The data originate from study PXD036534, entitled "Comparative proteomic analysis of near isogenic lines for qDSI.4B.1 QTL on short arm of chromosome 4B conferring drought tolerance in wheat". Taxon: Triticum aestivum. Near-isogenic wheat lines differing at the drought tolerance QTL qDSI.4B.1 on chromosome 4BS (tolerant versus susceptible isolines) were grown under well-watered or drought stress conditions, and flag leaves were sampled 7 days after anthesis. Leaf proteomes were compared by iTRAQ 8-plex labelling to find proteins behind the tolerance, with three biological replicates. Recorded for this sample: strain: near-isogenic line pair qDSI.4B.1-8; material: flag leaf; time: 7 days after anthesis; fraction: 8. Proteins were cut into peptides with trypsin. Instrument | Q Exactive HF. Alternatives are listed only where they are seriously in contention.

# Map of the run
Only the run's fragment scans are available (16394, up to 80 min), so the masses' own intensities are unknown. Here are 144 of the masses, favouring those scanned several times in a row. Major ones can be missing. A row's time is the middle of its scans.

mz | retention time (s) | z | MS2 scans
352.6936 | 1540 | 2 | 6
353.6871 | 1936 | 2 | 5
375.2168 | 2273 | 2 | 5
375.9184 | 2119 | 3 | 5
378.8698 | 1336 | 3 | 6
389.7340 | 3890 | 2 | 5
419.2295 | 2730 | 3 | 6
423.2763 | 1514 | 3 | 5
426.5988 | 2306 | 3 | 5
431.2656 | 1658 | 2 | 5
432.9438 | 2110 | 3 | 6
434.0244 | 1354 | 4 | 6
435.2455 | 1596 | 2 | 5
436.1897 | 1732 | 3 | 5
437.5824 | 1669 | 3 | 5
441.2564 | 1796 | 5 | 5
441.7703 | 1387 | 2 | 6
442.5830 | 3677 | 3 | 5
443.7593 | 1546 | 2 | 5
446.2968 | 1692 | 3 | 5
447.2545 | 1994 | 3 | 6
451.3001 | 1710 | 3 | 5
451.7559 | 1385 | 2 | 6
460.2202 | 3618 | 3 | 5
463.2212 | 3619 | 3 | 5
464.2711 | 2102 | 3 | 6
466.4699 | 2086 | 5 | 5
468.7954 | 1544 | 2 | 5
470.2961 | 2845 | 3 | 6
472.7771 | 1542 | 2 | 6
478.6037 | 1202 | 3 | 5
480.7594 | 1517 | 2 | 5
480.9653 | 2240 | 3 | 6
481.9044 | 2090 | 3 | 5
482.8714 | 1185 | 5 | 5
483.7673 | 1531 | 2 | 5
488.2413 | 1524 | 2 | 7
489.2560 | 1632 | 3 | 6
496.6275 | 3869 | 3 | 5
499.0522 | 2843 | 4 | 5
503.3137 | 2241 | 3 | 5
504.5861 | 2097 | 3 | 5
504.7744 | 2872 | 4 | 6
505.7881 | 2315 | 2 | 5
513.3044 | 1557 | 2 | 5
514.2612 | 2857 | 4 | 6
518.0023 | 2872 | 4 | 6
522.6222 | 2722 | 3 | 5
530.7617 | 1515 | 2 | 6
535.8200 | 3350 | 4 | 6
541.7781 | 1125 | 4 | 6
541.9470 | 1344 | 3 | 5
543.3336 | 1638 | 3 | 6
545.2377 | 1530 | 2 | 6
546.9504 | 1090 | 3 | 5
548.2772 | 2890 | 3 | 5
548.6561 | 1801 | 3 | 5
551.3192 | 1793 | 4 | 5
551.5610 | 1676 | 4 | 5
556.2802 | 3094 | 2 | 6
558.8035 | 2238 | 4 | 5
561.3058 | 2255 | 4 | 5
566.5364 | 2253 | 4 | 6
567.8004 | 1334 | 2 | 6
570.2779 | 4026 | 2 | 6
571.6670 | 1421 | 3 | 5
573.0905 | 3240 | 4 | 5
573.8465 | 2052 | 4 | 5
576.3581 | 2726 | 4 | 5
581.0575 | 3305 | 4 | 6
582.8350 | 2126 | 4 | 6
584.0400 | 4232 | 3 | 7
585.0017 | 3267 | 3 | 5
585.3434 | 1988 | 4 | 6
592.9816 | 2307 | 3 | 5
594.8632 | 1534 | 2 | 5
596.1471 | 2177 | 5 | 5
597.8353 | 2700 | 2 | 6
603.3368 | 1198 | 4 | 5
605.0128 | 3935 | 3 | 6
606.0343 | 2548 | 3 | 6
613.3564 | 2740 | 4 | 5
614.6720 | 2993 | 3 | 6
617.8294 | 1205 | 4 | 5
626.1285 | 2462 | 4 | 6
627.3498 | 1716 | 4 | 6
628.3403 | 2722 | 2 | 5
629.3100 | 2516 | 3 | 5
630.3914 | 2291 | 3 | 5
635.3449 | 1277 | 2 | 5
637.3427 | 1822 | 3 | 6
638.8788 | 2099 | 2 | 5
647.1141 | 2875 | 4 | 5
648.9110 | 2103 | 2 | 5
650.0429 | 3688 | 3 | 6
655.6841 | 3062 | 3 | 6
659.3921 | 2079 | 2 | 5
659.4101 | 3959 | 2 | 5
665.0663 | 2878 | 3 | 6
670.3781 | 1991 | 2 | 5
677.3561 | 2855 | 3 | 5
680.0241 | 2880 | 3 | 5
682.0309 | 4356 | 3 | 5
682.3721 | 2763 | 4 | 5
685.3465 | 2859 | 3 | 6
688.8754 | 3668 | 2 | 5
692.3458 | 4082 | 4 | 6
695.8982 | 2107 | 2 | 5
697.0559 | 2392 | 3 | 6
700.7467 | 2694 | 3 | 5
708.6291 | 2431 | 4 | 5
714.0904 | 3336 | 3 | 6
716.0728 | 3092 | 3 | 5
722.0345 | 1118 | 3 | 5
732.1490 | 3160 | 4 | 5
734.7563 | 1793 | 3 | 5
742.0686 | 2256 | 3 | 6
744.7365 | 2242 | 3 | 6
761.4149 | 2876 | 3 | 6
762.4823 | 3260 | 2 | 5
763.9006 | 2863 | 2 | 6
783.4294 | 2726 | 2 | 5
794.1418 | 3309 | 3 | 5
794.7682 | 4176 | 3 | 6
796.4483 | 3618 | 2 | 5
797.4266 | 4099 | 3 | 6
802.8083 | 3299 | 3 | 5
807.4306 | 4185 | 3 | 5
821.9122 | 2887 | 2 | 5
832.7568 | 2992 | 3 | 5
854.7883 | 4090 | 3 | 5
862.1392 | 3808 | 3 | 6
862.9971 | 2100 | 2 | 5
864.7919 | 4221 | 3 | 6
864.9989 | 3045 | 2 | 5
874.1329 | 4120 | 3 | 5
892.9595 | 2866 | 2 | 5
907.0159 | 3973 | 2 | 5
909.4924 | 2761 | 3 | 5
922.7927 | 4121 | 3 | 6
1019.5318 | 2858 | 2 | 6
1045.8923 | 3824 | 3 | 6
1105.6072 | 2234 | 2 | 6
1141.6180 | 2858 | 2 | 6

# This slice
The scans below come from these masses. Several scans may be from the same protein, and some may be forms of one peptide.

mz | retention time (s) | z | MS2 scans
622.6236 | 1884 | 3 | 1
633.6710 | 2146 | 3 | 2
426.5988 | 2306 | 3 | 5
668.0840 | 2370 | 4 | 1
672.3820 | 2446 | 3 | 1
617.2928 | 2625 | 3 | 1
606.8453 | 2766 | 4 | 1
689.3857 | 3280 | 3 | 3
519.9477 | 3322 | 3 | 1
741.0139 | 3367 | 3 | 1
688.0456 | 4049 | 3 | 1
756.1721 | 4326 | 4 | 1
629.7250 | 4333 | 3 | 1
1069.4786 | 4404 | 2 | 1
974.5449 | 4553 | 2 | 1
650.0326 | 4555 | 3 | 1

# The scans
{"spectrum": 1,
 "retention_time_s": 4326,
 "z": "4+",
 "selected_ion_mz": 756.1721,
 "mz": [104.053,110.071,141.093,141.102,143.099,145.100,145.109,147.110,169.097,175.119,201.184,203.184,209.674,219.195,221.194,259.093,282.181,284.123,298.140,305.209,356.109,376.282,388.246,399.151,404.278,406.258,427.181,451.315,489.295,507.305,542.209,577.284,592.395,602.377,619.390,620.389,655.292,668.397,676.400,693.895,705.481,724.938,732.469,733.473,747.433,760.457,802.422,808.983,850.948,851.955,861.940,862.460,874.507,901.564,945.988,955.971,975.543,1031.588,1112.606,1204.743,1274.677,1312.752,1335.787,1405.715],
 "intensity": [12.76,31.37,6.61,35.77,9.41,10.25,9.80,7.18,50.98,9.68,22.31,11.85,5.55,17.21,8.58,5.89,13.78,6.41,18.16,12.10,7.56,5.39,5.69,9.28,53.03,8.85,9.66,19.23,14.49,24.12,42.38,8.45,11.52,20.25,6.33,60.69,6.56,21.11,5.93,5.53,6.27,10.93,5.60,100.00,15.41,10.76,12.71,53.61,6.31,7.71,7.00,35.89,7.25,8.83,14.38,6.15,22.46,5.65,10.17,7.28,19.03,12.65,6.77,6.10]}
ID: (+304.21)-TTILPAEEDMPAIMSSFK(+304.21)K(+304.21) (99%)
Source protein: Alanine aminotransferase 2 (LOC123188854, W5AUD8)
Peak annotations:
immonium M	104.053
int(PA-CO)	141.102
int(PA)	169.097
int(EE)	259.093
int(LPA)	282.181
int(PAE)	298.140
cleaved tag	305.209
b1+	406.258
int(PAEE)	427.181
y1+	451.315
b2-H2O+	489.295
b2+	507.305
int(PAEED)	542.209
a3+	592.395
b3-H2O+	602.377
b3+	620.389
y6++	668.397
a4+	705.481
y7++	724.938
b4+	733.473
y8++	760.457
y9++	808.983
y10++	874.507
b6+	901.564
y5+	1204.743
b9+	1274.677
y6+	1335.787
b10+	1405.715

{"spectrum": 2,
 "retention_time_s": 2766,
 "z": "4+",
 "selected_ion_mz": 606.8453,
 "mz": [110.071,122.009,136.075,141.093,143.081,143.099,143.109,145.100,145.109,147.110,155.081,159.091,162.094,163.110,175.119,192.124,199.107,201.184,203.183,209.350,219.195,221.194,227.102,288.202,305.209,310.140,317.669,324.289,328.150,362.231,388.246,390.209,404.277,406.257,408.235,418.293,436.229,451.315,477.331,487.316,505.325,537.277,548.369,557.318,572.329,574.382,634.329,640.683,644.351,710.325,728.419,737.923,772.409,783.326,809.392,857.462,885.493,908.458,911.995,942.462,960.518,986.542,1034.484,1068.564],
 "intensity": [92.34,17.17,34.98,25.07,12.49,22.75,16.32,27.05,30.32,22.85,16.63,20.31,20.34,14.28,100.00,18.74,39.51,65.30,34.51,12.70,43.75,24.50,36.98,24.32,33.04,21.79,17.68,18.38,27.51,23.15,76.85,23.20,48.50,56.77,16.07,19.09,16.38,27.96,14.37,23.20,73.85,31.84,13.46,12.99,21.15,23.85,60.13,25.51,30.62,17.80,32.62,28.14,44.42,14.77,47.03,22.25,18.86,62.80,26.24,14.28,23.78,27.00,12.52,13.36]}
ID: (+304.21)-TVPGSGFGQK(+304.21)EGVFHLR (99%)
Source protein: Alanine aminotransferase 2 (LOC123188854, W5AUD8)
Peak annotations:
immonium H	110.071
y1+	175.119
y2+	288.202
cleaved tag	305.209
b1+	406.257
y3-NH3+	408.235
a2+	477.331
b2-H2O+	487.316
b2+	505.325
y4+	572.329
a3+	574.382
y15+++	640.683
y6+	728.419
y10++	737.923
y7+	857.462
y14++	911.995
y15++	960.518

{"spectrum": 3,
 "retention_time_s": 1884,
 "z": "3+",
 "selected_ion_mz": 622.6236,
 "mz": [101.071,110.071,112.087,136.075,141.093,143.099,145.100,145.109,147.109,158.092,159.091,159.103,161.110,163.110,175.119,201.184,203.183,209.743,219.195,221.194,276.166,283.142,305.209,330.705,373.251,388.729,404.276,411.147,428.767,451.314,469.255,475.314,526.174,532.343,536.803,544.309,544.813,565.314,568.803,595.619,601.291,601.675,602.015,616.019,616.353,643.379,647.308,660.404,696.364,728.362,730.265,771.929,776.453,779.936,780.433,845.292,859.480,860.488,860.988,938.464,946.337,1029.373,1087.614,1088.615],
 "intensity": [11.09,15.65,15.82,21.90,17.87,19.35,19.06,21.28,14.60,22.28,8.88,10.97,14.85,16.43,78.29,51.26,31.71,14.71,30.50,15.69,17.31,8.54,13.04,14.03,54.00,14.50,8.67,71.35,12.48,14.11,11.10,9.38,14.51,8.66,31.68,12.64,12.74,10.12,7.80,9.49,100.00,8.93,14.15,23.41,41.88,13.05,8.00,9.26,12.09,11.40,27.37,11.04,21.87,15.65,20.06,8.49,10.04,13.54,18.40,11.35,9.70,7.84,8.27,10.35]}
ID: (+304.21)-RAQIM(+15.99)TDGFN(+0.98)SC(+45.99)R (99%)
Source protein: Alanine aminotransferase 2 (LOC123188854, W5AUD8)
Peak annotations:
immonium Q	101.071
immonium R-NH3	112.087
y1-NH3+	158.092
y1+	175.119
cleaved tag	305.209
b3++	330.705
y3+	411.147
y4+	526.174
b7++	568.803
precursor-CH4SO+++	601.291
b3-NH3+	643.379
b3+	660.404
b10++	728.362
y6+	730.265
y7+	845.292
y8+	946.337
y9-CH4SO+	1029.373

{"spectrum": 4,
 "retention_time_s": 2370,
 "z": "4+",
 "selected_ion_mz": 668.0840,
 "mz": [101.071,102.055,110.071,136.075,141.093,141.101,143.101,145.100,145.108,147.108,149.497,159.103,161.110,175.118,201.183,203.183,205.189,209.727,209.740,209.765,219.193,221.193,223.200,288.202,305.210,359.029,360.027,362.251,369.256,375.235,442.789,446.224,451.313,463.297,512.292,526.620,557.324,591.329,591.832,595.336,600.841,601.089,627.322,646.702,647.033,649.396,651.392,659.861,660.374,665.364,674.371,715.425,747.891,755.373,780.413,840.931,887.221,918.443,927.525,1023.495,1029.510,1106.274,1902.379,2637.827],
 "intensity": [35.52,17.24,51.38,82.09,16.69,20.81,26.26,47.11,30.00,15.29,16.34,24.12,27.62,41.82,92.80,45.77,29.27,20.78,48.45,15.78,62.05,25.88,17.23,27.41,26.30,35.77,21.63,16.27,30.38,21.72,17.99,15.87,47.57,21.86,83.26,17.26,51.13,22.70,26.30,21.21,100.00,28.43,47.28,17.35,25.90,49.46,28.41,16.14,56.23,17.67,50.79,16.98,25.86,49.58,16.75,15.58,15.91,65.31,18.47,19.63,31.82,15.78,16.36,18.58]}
ID: (+304.21)-K(+304.21)FNDSFM(+15.99)EQYQDHSRL (99%)
Source protein: Alanine aminotransferase 2 (LOC123188854, W5AUD8)
Peak annotations:
immonium Q	101.071
immonium E	102.055
immonium H	110.071
immonium Y	136.075
y2+	288.202
cleaved tag	305.210
b1++	369.256
y3+	375.235
b2++	442.789
y4+	512.292
b4++	557.324
b5-H2O++	591.832
b5++	600.841
y5+	627.322
b6-H2O++	665.364
b6++	674.371
b7++	747.891
y6+	755.373
y7+	918.443

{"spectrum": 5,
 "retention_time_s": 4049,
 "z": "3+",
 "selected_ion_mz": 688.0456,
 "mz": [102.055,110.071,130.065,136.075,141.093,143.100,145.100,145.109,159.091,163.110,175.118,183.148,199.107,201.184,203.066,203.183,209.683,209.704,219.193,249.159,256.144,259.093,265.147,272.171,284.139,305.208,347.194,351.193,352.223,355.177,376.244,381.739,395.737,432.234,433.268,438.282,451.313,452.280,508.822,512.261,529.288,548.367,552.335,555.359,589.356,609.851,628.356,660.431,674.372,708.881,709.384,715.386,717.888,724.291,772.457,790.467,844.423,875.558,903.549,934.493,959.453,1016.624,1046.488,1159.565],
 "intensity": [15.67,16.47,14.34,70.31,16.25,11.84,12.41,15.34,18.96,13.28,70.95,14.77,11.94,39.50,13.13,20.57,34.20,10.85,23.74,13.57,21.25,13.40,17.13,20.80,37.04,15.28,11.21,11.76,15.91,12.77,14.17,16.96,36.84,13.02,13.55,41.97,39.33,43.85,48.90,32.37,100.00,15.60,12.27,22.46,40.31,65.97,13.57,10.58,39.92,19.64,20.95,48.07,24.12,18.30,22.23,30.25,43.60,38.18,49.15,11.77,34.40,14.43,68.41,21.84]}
ID: (+304.21)-RLESILSDESVPWAR (99%)
Source protein: Protein DETOXIFICATION (CFC21_067019, A0A9R1H6T2)
Peak annotations:
immonium E	102.055
immonium W	159.091
y1+	175.118
int(SD)	203.066
int(PW-CO)	256.144
y4++	265.147
int(PW)	284.139
b3++	352.223
int(PWA)	355.177
b4++	395.737
y3+	432.234
b5++	452.280
b6++	508.822
y4-NH3+	512.261
y4+	529.288
b7++	552.335
b8++	609.851
y5+	628.356
b9++	674.372
b10-H2O++	708.881
b10-H2O++ iso1	709.384
y6+	715.386
b10++	717.888
b4-H2O+	772.457
b4+	790.467
y7+	844.423
a5+	875.558
b5+	903.549
y8+	959.453
y9+	1046.488
y10+	1159.565

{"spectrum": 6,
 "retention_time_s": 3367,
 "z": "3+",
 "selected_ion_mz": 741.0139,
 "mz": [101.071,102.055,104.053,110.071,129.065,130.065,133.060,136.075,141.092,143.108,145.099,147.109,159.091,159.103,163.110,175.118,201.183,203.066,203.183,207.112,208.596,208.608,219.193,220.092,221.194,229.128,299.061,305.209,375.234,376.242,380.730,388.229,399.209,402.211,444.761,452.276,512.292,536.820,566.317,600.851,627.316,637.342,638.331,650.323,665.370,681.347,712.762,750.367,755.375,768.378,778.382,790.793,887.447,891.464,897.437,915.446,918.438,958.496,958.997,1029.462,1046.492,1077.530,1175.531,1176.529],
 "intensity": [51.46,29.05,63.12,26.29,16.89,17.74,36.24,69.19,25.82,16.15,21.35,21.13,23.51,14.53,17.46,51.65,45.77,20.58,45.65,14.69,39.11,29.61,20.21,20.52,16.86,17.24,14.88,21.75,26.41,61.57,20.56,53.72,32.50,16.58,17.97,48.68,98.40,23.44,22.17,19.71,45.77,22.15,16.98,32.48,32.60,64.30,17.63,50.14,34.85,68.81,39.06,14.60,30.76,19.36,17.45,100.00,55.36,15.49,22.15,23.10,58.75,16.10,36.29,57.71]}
Compared with scan 4, this peptide measures about 448.29 Da lighter. Shared peaks include scan 4's y3+, y4+, y5+, y6+ and y7+.
ID: (+304.21)-FNDSFMEQYQDHSRL (99%)
Source protein: Alanine aminotransferase 2 (LOC123188854, W5AUD8)
Peak annotations:
immonium Q	101.071
immonium E	102.055
immonium M	104.053
immonium H	110.071
immonium Y	136.075
int(DS)	203.066
cleaved tag	305.209
y3+	375.234
b1+	452.276
y4+	512.292
b2+	566.317
y5+	627.316
b3+	681.347
b4-H2O+	750.367
y6+	755.375
b4+	768.378
a5+	887.447
b5-H2O+	897.437
b5+	915.446
y7+	918.438
b6-NH3+	1029.462
b6+	1046.492
b7+	1175.531

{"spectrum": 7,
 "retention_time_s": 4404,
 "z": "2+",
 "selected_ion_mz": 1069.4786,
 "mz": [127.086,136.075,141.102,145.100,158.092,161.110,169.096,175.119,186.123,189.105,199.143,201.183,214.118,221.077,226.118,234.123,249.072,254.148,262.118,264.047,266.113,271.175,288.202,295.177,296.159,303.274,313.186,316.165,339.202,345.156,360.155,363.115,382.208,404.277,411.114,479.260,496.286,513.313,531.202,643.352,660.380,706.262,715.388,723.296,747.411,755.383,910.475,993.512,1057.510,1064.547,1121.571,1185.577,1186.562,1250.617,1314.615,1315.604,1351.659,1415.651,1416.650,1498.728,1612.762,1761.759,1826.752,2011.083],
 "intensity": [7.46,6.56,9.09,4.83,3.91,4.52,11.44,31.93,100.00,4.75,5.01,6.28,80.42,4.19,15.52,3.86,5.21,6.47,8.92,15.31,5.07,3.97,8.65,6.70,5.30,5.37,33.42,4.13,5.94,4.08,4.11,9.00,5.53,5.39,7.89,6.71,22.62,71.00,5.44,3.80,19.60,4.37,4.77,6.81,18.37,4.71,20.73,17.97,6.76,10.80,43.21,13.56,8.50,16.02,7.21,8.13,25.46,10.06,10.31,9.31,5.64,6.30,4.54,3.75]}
ID: NVVC(+45.99)NFTEGAM(+15.99)YSFPQIR (99%)
Source protein: Alanine aminotransferase 2 (LOC123188854, W5AUD8)
Peak annotations:
immonium Y	136.075
y1-NH3+	158.092
y1+	175.119
a2+	186.123
int(VV)	199.143
b2+	214.118
int(VC(+45.99)-CO)	221.077
int(PQ)	226.118
int(NF-CO)	234.123
int(VC(+45.99))	249.072
int(NF)	262.118
int(C(+45.99)N)	264.047
y2-NH3+	271.175
y2+	288.202
b3-H2O+	295.177
b3-NH3+	296.159
b3+	313.186
int(PQI)	339.202
int(VC(+45.99)N)	363.115
int(C(+45.99)NF)	411.114
y4-NH3+	496.286
y4+	513.313
y5-NH3+	643.352
y5+	660.380
b6-NH3+	706.262
b6+	723.296
y6+	747.411
y7+	910.475
y8-CH4SO+	993.512
y8+	1057.510
y9-CH4SO+	1064.547
y10-CH4SO+	1121.571
y10+	1185.577
y11-CH4SO+	1250.617
y11+	1314.615
y12-CH4SO+	1351.659
y12+	1415.651
y12+ iso1	1416.650
y13-CH4SO+	1498.728
y14-CH4SO+	1612.762
y15-CH4SO+	1761.759

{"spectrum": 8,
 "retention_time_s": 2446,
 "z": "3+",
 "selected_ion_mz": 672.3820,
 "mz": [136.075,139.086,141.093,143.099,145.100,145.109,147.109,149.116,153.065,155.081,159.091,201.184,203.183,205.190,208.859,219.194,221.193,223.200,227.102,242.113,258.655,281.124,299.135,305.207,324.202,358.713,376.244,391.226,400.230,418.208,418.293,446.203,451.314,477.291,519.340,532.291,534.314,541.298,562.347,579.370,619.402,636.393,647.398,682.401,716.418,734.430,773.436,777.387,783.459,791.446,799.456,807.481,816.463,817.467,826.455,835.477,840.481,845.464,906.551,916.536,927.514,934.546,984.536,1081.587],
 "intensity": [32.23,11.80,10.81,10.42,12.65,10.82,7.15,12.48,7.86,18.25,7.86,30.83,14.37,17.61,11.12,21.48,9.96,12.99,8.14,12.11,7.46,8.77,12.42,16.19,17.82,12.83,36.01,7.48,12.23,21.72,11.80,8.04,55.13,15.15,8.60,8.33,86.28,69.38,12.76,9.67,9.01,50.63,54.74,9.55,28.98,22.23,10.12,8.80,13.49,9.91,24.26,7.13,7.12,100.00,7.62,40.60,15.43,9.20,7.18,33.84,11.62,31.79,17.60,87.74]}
ID: (+304.21)-ATGISTVPGSGFGQK(+304.21) (99%)
Source protein: Alanine aminotransferase 2 (LOC123188854, W5AUD8)
Peak annotations:
int(PG)	155.081
int(PGS)	242.113
int(PGSG)	299.135
b1+	376.244
int(PGSGF)	446.203
y1+	451.314
b2+	477.291
y8-H2O++	532.291
b3+	534.314
y8++	541.298
y2-NH3+	562.347
y2+	579.370
a4+	619.402
y3+	636.393
b4+	647.398
b5-H2O+	716.418
b5+	734.430
y4+	783.459
a6+	807.481
b6-H2O+	817.467
b6+	835.477
y5+	840.481
a7+	906.551
b7-H2O+	916.536
y6+	927.514
b7+	934.546
y7+	984.536
y8+	1081.587

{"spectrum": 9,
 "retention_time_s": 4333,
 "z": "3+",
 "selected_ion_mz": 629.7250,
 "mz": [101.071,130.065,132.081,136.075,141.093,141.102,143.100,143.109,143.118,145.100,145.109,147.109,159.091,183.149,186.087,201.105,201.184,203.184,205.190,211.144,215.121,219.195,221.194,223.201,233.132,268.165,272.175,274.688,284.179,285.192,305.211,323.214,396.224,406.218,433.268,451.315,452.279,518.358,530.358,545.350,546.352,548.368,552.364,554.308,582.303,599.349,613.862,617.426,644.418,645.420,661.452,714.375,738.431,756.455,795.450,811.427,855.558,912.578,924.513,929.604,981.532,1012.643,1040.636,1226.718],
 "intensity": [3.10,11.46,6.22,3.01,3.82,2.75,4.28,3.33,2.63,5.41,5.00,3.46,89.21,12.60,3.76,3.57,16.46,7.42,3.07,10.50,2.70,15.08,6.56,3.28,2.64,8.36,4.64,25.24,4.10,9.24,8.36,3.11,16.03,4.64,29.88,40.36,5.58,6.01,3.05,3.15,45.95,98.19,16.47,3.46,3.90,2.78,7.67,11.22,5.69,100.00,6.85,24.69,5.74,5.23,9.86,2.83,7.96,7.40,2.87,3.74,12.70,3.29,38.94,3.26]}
ID: (+304.21)-QLVPLGQWLPK(+304.21) (99%)
Source protein: Uncharacterized protein (LOC123137002, A0A3B6PKM9)
Peak annotations:
immonium Q	101.071
immonium W	159.091
int(PL-CO)	183.149
int(GQ)	186.087
int(PL)	211.144
int(PLG)	268.165
y2++	274.688
cleaved tag	305.211
int(PLGQ)	396.224
b1+	433.268
y1+	451.315
a2+	518.358
y2-H2O+	530.358
b2+	546.352
y2+	548.368
int(PLGQW)	582.303
a3+	617.426
b3+	645.420
y3+	661.452
b5+	855.558
b6+	912.578
a7+	1012.643
b7+	1040.636
b8+	1226.718
Probable second peptide in the scan: (+304.21)-FFDPLGLGGETK(+304.21) (3+), giving y2+ 552.364, b2+ 599.349, b3+ 714.375, y4+ 738.431, y5+ 795.450, b4+ 811.427, b5+ 924.513, b6+ 981.532

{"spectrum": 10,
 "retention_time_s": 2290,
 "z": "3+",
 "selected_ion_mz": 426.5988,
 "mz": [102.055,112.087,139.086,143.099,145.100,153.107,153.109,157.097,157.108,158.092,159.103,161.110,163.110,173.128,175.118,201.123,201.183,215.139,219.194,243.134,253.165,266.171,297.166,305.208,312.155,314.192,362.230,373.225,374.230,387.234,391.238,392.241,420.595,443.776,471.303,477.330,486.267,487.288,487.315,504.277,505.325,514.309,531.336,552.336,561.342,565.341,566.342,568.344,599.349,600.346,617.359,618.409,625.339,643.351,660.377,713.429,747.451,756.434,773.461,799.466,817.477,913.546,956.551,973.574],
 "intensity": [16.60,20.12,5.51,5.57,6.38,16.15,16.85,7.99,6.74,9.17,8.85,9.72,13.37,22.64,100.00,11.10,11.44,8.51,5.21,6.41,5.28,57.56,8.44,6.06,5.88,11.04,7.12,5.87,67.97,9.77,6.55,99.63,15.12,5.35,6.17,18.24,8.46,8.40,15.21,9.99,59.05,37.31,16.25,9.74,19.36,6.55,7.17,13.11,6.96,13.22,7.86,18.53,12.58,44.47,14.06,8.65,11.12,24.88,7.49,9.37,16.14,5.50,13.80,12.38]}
ID: (+304.21)-SILESLRR (99%)
Source protein: Alanine aminotransferase 2 (LOC123188854, W5AUD8)
Peak annotations:
immonium E	102.055
immonium R-NH3	112.087
y1-H2O+	157.108
y1-NH3+	158.092
int(SL-CO)	173.128
y1+	175.118
int(SL)	201.123
int(LE-CO)	215.139
int(LE)	243.134
y4++	266.171
y2-NH3+	314.192
y6++	387.234
b1+	392.241
precursor-H2O+++	420.595
y7++	443.776
a2+	477.330
int(ESLR)	486.267
b2-H2O+	487.315
b2+	505.325
y4-NH3+	514.309
y4+	531.336
b7++	552.336
b3+	618.409
y5-NH3+	643.351
y5+	660.377
b4+	747.451
y6-NH3+	756.434
y6+	773.461

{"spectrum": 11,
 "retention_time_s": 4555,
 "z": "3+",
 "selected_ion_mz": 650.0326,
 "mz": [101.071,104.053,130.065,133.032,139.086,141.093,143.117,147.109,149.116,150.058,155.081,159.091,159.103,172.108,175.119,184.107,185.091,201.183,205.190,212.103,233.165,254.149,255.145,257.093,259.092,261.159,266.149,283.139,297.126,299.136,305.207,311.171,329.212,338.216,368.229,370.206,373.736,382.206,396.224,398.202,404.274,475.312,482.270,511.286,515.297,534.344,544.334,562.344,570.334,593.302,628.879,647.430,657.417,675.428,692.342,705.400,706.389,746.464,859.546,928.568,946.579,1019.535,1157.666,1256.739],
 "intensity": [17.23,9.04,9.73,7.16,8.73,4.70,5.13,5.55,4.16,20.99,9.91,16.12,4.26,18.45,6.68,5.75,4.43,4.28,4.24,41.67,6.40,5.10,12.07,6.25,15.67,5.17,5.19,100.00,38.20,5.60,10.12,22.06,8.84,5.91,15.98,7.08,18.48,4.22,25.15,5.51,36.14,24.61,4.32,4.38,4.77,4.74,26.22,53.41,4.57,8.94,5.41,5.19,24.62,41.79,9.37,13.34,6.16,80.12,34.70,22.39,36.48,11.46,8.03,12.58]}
ID: (+304.21)-VASIALSPNVPGQIFM (99%)
Source protein: Alanine aminotransferase 2 (LOC123188854, W5AUD8)
Peak annotations:
immonium Q	101.071
immonium M	104.053
y1+	150.058
int(PG)	155.081
int(PN-CO)	184.107
int(SP)	185.091
int(PN)	212.103
int(IF-CO)	233.165
int(VPG)	254.149
int(IF)	261.159
int(PGQ)	283.139
y2+	297.126
int(PNV)	311.171
int(VPGQ)	382.206
int(PGQI)	396.224
int(SPNV)	398.202
b1+	404.274
b2+	475.312
a3+	534.344
b3-H2O+	544.334
b3+	562.344
int(PNVPGQ)	593.302
a4+	647.430
b4-H2O+	657.417
b4+	675.428
y6+	692.342
b5+	746.464
b6+	859.546
b7-H2O+	928.568
b7+	946.579
b9+	1157.666
b10+	1256.739

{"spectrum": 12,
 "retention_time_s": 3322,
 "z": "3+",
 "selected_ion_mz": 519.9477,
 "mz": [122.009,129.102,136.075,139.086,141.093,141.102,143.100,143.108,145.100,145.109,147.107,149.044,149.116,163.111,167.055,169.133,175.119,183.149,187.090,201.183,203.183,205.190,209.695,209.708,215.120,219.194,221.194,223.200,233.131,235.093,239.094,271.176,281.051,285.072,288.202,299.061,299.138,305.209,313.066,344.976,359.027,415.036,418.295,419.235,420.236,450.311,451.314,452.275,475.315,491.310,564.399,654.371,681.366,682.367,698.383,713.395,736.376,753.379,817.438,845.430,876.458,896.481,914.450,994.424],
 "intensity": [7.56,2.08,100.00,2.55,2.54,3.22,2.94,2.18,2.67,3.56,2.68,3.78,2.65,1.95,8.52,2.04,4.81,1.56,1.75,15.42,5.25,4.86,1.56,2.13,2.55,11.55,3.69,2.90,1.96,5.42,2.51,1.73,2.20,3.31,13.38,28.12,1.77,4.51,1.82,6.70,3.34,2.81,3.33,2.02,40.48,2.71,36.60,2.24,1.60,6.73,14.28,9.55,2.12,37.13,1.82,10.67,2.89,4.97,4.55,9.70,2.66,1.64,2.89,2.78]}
ID: (+304.21)-DVYYC(+45.99)LK(+304.21) (95%)
Source protein: Alanine aminotransferase 2 (LOC123188854, W5AUD8)
Peak annotations:
immonium Y	136.075
int(YC(+45.99)-CO)	285.072
cleaved tag	305.209
int(YC(+45.99))	313.066
b1+	420.236
y1+	451.314
a2+	491.310
y2+	564.399
a3+	654.371
b3+	682.367
y3+	713.395
a4+	817.438
b4+	845.430
y4+	876.458
b5+	994.424

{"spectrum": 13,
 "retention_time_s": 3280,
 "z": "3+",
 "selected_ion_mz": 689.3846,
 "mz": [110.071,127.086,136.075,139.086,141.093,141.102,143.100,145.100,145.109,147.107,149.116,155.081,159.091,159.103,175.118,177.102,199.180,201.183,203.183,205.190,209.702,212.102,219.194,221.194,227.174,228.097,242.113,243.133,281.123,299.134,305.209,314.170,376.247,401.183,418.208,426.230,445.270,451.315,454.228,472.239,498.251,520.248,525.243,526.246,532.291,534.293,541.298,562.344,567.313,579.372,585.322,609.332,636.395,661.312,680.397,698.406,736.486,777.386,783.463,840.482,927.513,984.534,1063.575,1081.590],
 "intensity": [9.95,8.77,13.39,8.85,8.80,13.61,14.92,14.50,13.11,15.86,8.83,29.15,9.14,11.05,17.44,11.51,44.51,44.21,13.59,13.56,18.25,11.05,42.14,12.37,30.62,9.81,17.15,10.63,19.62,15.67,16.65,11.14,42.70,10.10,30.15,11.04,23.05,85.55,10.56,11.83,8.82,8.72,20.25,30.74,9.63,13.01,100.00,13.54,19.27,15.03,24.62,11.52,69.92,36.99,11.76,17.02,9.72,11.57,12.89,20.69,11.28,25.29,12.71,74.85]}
Compared with scan 8, the neutral mass is about 51.01 Da heavier. Recurring here: scan 8's y2+, y3+, y4+, y5+, y6+, y7+, y8+ and y8++. Moved by the same mass: that scan's b3+ to 585.322 (b6+ here), b4+ to 698.406 (b7+ here).
ID: LLEATGISTVPGSGFGQK(+304.21) (99%)
Source protein: Alanine aminotransferase 2 (LOC123188854, W5AUD8)
Peak annotations:
int(PG-CO)	127.086
int(PG)	155.081
a2+	199.180
b2+	227.174
int(PGS)	242.113
int(LE)	243.133
int(PGSG)	299.134
cleaved tag	305.209
int(LEA)	314.170
y1+	451.315
y8-H2O++	532.291
y8++	541.298
y2-NH3+	562.344
b6-H2O+	567.313
y2+	579.372
b6+	585.322
y3+	636.395
b7-H2O+	680.397
b7+	698.406
y4+	783.463
y5+	840.482
y6+	927.513
y7+	984.534
y8-H2O+	1063.575
y8+	1081.590

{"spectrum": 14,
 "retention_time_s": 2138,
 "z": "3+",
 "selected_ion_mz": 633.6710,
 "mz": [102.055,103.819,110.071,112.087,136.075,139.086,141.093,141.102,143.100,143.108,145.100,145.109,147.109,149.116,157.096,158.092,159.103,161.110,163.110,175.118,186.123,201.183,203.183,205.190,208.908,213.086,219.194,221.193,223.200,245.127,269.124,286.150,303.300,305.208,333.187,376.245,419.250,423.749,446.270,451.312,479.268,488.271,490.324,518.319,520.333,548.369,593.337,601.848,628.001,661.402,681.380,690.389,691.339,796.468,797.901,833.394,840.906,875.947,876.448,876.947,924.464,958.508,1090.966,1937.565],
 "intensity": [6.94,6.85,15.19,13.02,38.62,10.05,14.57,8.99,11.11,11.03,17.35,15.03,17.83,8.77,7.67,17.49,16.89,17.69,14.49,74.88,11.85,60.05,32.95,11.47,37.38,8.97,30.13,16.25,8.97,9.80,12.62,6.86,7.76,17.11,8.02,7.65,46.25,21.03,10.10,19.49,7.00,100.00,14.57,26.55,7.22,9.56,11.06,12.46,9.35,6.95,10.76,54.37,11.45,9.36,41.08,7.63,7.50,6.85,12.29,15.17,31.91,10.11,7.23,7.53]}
ID: (+304.21)-NVYQDERPFISAR (99%)
Source protein: Alanine aminotransferase 2 (LOC123188854, W5AUD8)
Peak annotations:
immonium E	102.055
immonium R-NH3	112.087
immonium Y	136.075
y1-NH3+	158.092
y1+	175.118
int(PF)	245.127
int(ER)	286.150
cleaved tag	305.208
y3+	333.187
b1+	419.250
y7++	423.749
y4+	446.270
y8-H2O++	479.268
y8++	488.271
a2+	490.324
b2+	518.319
y5+	593.337
precursor-NH3+++	628.001
b3+	681.380
y6+	690.389
y11++	691.339
b5+	924.464
y8-NH3+	958.508

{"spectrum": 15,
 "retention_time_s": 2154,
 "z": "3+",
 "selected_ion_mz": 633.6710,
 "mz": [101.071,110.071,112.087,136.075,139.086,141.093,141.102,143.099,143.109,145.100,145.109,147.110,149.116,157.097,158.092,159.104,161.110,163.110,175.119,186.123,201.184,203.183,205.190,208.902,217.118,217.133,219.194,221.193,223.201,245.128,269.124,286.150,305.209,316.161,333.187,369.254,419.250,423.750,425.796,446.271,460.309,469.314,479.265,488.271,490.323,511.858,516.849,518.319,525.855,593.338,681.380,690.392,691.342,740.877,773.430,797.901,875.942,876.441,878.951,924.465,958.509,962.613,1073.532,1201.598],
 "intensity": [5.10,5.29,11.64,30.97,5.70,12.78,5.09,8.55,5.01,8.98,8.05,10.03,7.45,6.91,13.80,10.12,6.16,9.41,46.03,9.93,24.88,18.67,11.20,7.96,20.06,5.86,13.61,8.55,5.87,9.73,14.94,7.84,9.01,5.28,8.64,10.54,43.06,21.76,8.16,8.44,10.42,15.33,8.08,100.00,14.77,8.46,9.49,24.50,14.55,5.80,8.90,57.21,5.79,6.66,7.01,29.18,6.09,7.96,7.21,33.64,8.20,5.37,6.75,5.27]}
The same precursor as scan 14 and at about the same time. Shared peaks include scan 14's y1+, y3+, y4+, y5+, y6+, y7++, y8++ and y11++.
ID: (+304.21)-NVYQDERPFISAR (99%)
Source protein: Alanine aminotransferase 2 (LOC123188854, W5AUD8)
Peak annotations:
immonium Q	101.071
immonium R-NH3	112.087
immonium Y	136.075
y1-NH3+	158.092
y1+	175.119
int(PF-CO)	217.133
int(PF)	245.128
int(ER)	286.150
cleaved tag	305.209
y3-NH3+	316.161
y3+	333.187
b1+	419.250
y7++	423.750
y4+	446.271
y8-H2O++	479.265
y8++	488.271
a2+	490.323
b2+	518.319
y5+	593.338
b3+	681.380
y6+	690.392
y11++	691.342
y12++	740.877
b5+	924.465
y8-NH3+	958.509
y9-NH3+	1073.532
y10-NH3+	1201.598

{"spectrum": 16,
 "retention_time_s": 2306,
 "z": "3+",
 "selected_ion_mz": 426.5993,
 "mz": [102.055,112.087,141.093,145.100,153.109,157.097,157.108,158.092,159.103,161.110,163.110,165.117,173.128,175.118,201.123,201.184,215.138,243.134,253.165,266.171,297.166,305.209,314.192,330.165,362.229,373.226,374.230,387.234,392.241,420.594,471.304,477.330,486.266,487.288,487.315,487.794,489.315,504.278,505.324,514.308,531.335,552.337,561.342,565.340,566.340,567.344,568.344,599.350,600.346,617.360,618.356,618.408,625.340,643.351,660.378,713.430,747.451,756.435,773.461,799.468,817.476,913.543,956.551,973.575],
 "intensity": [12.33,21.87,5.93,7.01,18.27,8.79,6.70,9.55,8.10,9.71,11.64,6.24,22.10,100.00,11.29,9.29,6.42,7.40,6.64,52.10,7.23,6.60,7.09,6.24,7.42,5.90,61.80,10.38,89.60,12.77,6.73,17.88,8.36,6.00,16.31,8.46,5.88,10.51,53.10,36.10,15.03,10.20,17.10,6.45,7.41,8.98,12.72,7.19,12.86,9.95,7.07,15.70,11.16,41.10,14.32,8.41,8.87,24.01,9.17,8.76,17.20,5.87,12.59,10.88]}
The same precursor as scan 10 and at about the same time. Shared peaks include scan 10's b4+, b7++, y1+, y4+, y4++, y5+, y6+ and y6++.
ID: (+304.21)-SILESLRR (99%)
Source protein: Alanine aminotransferase 2 (LOC123188854, W5AUD8)
Peak annotations:
immonium E	102.055
immonium R-NH3	112.087
y1-H2O+	157.108
y1-NH3+	158.092
int(SL-CO)	173.128
y1+	175.118
int(SL)	201.123
int(LE-CO)	215.138
int(LE)	243.134
y4++	266.171
cleaved tag	305.209
y2-NH3+	314.192
int(LES)	330.165
y6++	387.234
b1+	392.241
precursor-H2O+++	420.594
a2+	477.330
int(ESLR)	486.266
b2-H2O+	487.315
b2+	505.324
y4-NH3+	514.308
y4+	531.335
b7++	552.337
b3+	618.408
y5-NH3+	643.351
y5+	660.378
b4+	747.451
y6-NH3+	756.435
y6+	773.461

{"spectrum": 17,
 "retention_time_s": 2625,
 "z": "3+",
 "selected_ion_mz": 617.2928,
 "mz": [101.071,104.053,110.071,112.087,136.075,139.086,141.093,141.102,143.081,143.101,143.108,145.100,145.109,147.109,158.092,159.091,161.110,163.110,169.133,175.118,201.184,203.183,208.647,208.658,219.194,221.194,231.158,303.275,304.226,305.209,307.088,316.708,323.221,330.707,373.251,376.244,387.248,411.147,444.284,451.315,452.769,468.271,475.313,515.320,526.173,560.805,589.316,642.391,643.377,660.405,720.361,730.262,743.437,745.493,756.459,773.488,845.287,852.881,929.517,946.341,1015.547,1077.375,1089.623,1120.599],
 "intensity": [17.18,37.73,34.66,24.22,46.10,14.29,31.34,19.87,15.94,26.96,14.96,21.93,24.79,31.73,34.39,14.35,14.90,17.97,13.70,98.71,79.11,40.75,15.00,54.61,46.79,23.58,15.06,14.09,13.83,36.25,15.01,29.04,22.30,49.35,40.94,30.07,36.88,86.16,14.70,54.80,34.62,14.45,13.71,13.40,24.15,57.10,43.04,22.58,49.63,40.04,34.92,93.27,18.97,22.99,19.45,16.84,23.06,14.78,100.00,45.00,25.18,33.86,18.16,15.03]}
Compared with scan 3, this peptide measures about 15.99 Da lighter. The peaks in common include that scan's b3+, b3++, y1+, y3+, y4+, y6+, y7+ and y8+. Shifted by that mass, divided by the ion's charge: that scan's b7++ to 560.805, b10++ to 720.361.
ID: (+304.21)-RAQIMTDGFN(+0.98)SC(+45.99)R (99%)
Source protein: Alanine aminotransferase 2 (LOC123188854, W5AUD8)
Peak annotations:
immonium Q	101.071
immonium M	104.053
immonium R-NH3	112.087
y1-NH3+	158.092
y1+	175.118
b1++	231.158
cleaved tag	305.209
y2-NH3+	307.088
b3++	330.707
b4++	387.248
y3+	411.147
b5++	452.769
b2-NH3+	515.320
y4+	526.173
b7++	560.805
b8++	589.316
b3-H2O+	642.391
b3-NH3+	643.377
b3+	660.405
b10++	720.361
y6+	730.262
a4+	745.493
b4-NH3+	756.459
b4+	773.488
y7+	845.287
y8+	946.341
y9+	1077.375
b7+	1120.599

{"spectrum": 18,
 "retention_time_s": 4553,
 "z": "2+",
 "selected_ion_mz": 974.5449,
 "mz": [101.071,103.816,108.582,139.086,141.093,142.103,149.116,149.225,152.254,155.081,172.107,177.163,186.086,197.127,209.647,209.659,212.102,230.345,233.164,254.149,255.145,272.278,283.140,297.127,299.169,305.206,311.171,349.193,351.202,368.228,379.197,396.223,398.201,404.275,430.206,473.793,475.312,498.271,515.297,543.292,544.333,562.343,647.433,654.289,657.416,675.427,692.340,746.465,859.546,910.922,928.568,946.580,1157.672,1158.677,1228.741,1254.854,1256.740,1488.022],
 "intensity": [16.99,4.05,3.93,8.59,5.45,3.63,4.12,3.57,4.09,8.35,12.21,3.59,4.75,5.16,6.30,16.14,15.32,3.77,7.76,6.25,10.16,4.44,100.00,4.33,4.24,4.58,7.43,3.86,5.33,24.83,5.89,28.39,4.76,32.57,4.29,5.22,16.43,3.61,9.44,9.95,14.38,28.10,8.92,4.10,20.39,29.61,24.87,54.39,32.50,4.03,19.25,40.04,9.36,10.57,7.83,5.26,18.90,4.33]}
Same neutral mass as scan 11, in a different charge state and at about the same time. The peaks in common include that scan's b4+, b5+, b6+, b7+, b9+, b10+, y2+ and y6+.
ID: (+304.21)-VASIALSPNVPGQIFM (99%)
Source protein: Alanine aminotransferase 2 (LOC123188854, W5AUD8)
Peak annotations:
immonium Q	101.071
int(PG)	155.081
int(GQ)	186.086
int(VP)	197.127
int(PN)	212.102
int(VPG)	254.149
int(PGQ)	283.140
y2+	297.127
int(GQI)	299.169
int(PNV)	311.171
int(PGQI)	396.223
int(SPNV)	398.201
b1+	404.275
b2+	475.312
b3-H2O+	544.333
b3+	562.343
a4+	647.433
b4-H2O+	657.416
b4+	675.427
y6+	692.340
b5+	746.465
b6+	859.546
b7-H2O+	928.568
b7+	946.580
b9+	1157.672
b9+ iso1	1158.677
a10+	1228.741
b10+	1256.740

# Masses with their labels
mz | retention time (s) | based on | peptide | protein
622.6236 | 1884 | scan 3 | (+304.21)-RAQIM(+15.99)TDGFN(+0.98)SC(+45.99)R | Alanine aminotransferase 2 (W5AUD8)
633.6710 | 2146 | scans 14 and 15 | (+304.21)-NVYQDERPFISAR | Alanine aminotransferase 2 (W5AUD8)
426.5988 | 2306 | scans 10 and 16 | (+304.21)-SILESLRR | Alanine aminotransferase 2 (W5AUD8)
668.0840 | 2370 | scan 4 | (+304.21)-K(+304.21)FNDSFM(+15.99)EQYQDHSRL | Alanine aminotransferase 2 (W5AUD8)
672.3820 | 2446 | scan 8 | (+304.21)-ATGISTVPGSGFGQK(+304.21) | Alanine aminotransferase 2 (W5AUD8)
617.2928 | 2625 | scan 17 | (+304.21)-RAQIMTDGFN(+0.98)SC(+45.99)R | Alanine aminotransferase 2 (W5AUD8)
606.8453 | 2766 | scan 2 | (+304.21)-TVPGSGFGQK(+304.21)EGVFHLR | Alanine aminotransferase 2 (W5AUD8)
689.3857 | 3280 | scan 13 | LLEATGISTVPGSGFGQK(+304.21) | Alanine aminotransferase 2 (W5AUD8)
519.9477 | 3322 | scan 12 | (+304.21)-DVYYC(+45.99)LK(+304.21) | Alanine aminotransferase 2 (W5AUD8)
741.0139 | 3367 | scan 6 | (+304.21)-FNDSFMEQYQDHSRL | Alanine aminotransferase 2 (W5AUD8)
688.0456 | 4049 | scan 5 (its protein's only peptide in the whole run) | (+304.21)-RLESILSDESVPWAR | Protein DETOXIFICATION (A0A9R1H6T2) (rests on one peptide)
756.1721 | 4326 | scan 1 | (+304.21)-TTILPAEEDMPAIMSSFK(+304.21)K(+304.21) | Alanine aminotransferase 2 (W5AUD8)
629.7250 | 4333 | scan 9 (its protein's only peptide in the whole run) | (+304.21)-QLVPLGQWLPK(+304.21) | Uncharacterized protein (A0A3B6PKM9) (rests on one peptide)
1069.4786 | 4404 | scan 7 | NVVC(+45.99)NFTEGAM(+15.99)YSFPQIR | Alanine aminotransferase 2 (W5AUD8)
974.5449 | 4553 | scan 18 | (+304.21)-VASIALSPNVPGQIFM | Alanine aminotransferase 2 (W5AUD8)
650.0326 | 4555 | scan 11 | (+304.21)-VASIALSPNVPGQIFM | Alanine aminotransferase 2 (W5AUD8)

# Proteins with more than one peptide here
- Scans 1, 2, 3, 4, 6, 7, 8, 10, 11, 12, 13, 14, 15, 16, 17 and 18: 12 peptides of Alanine aminotransferase 2 (LOC123188854, W5AUD8). These scans cover residues 256-268, 321-336, 359-397 and 414-479 of its 479 residues.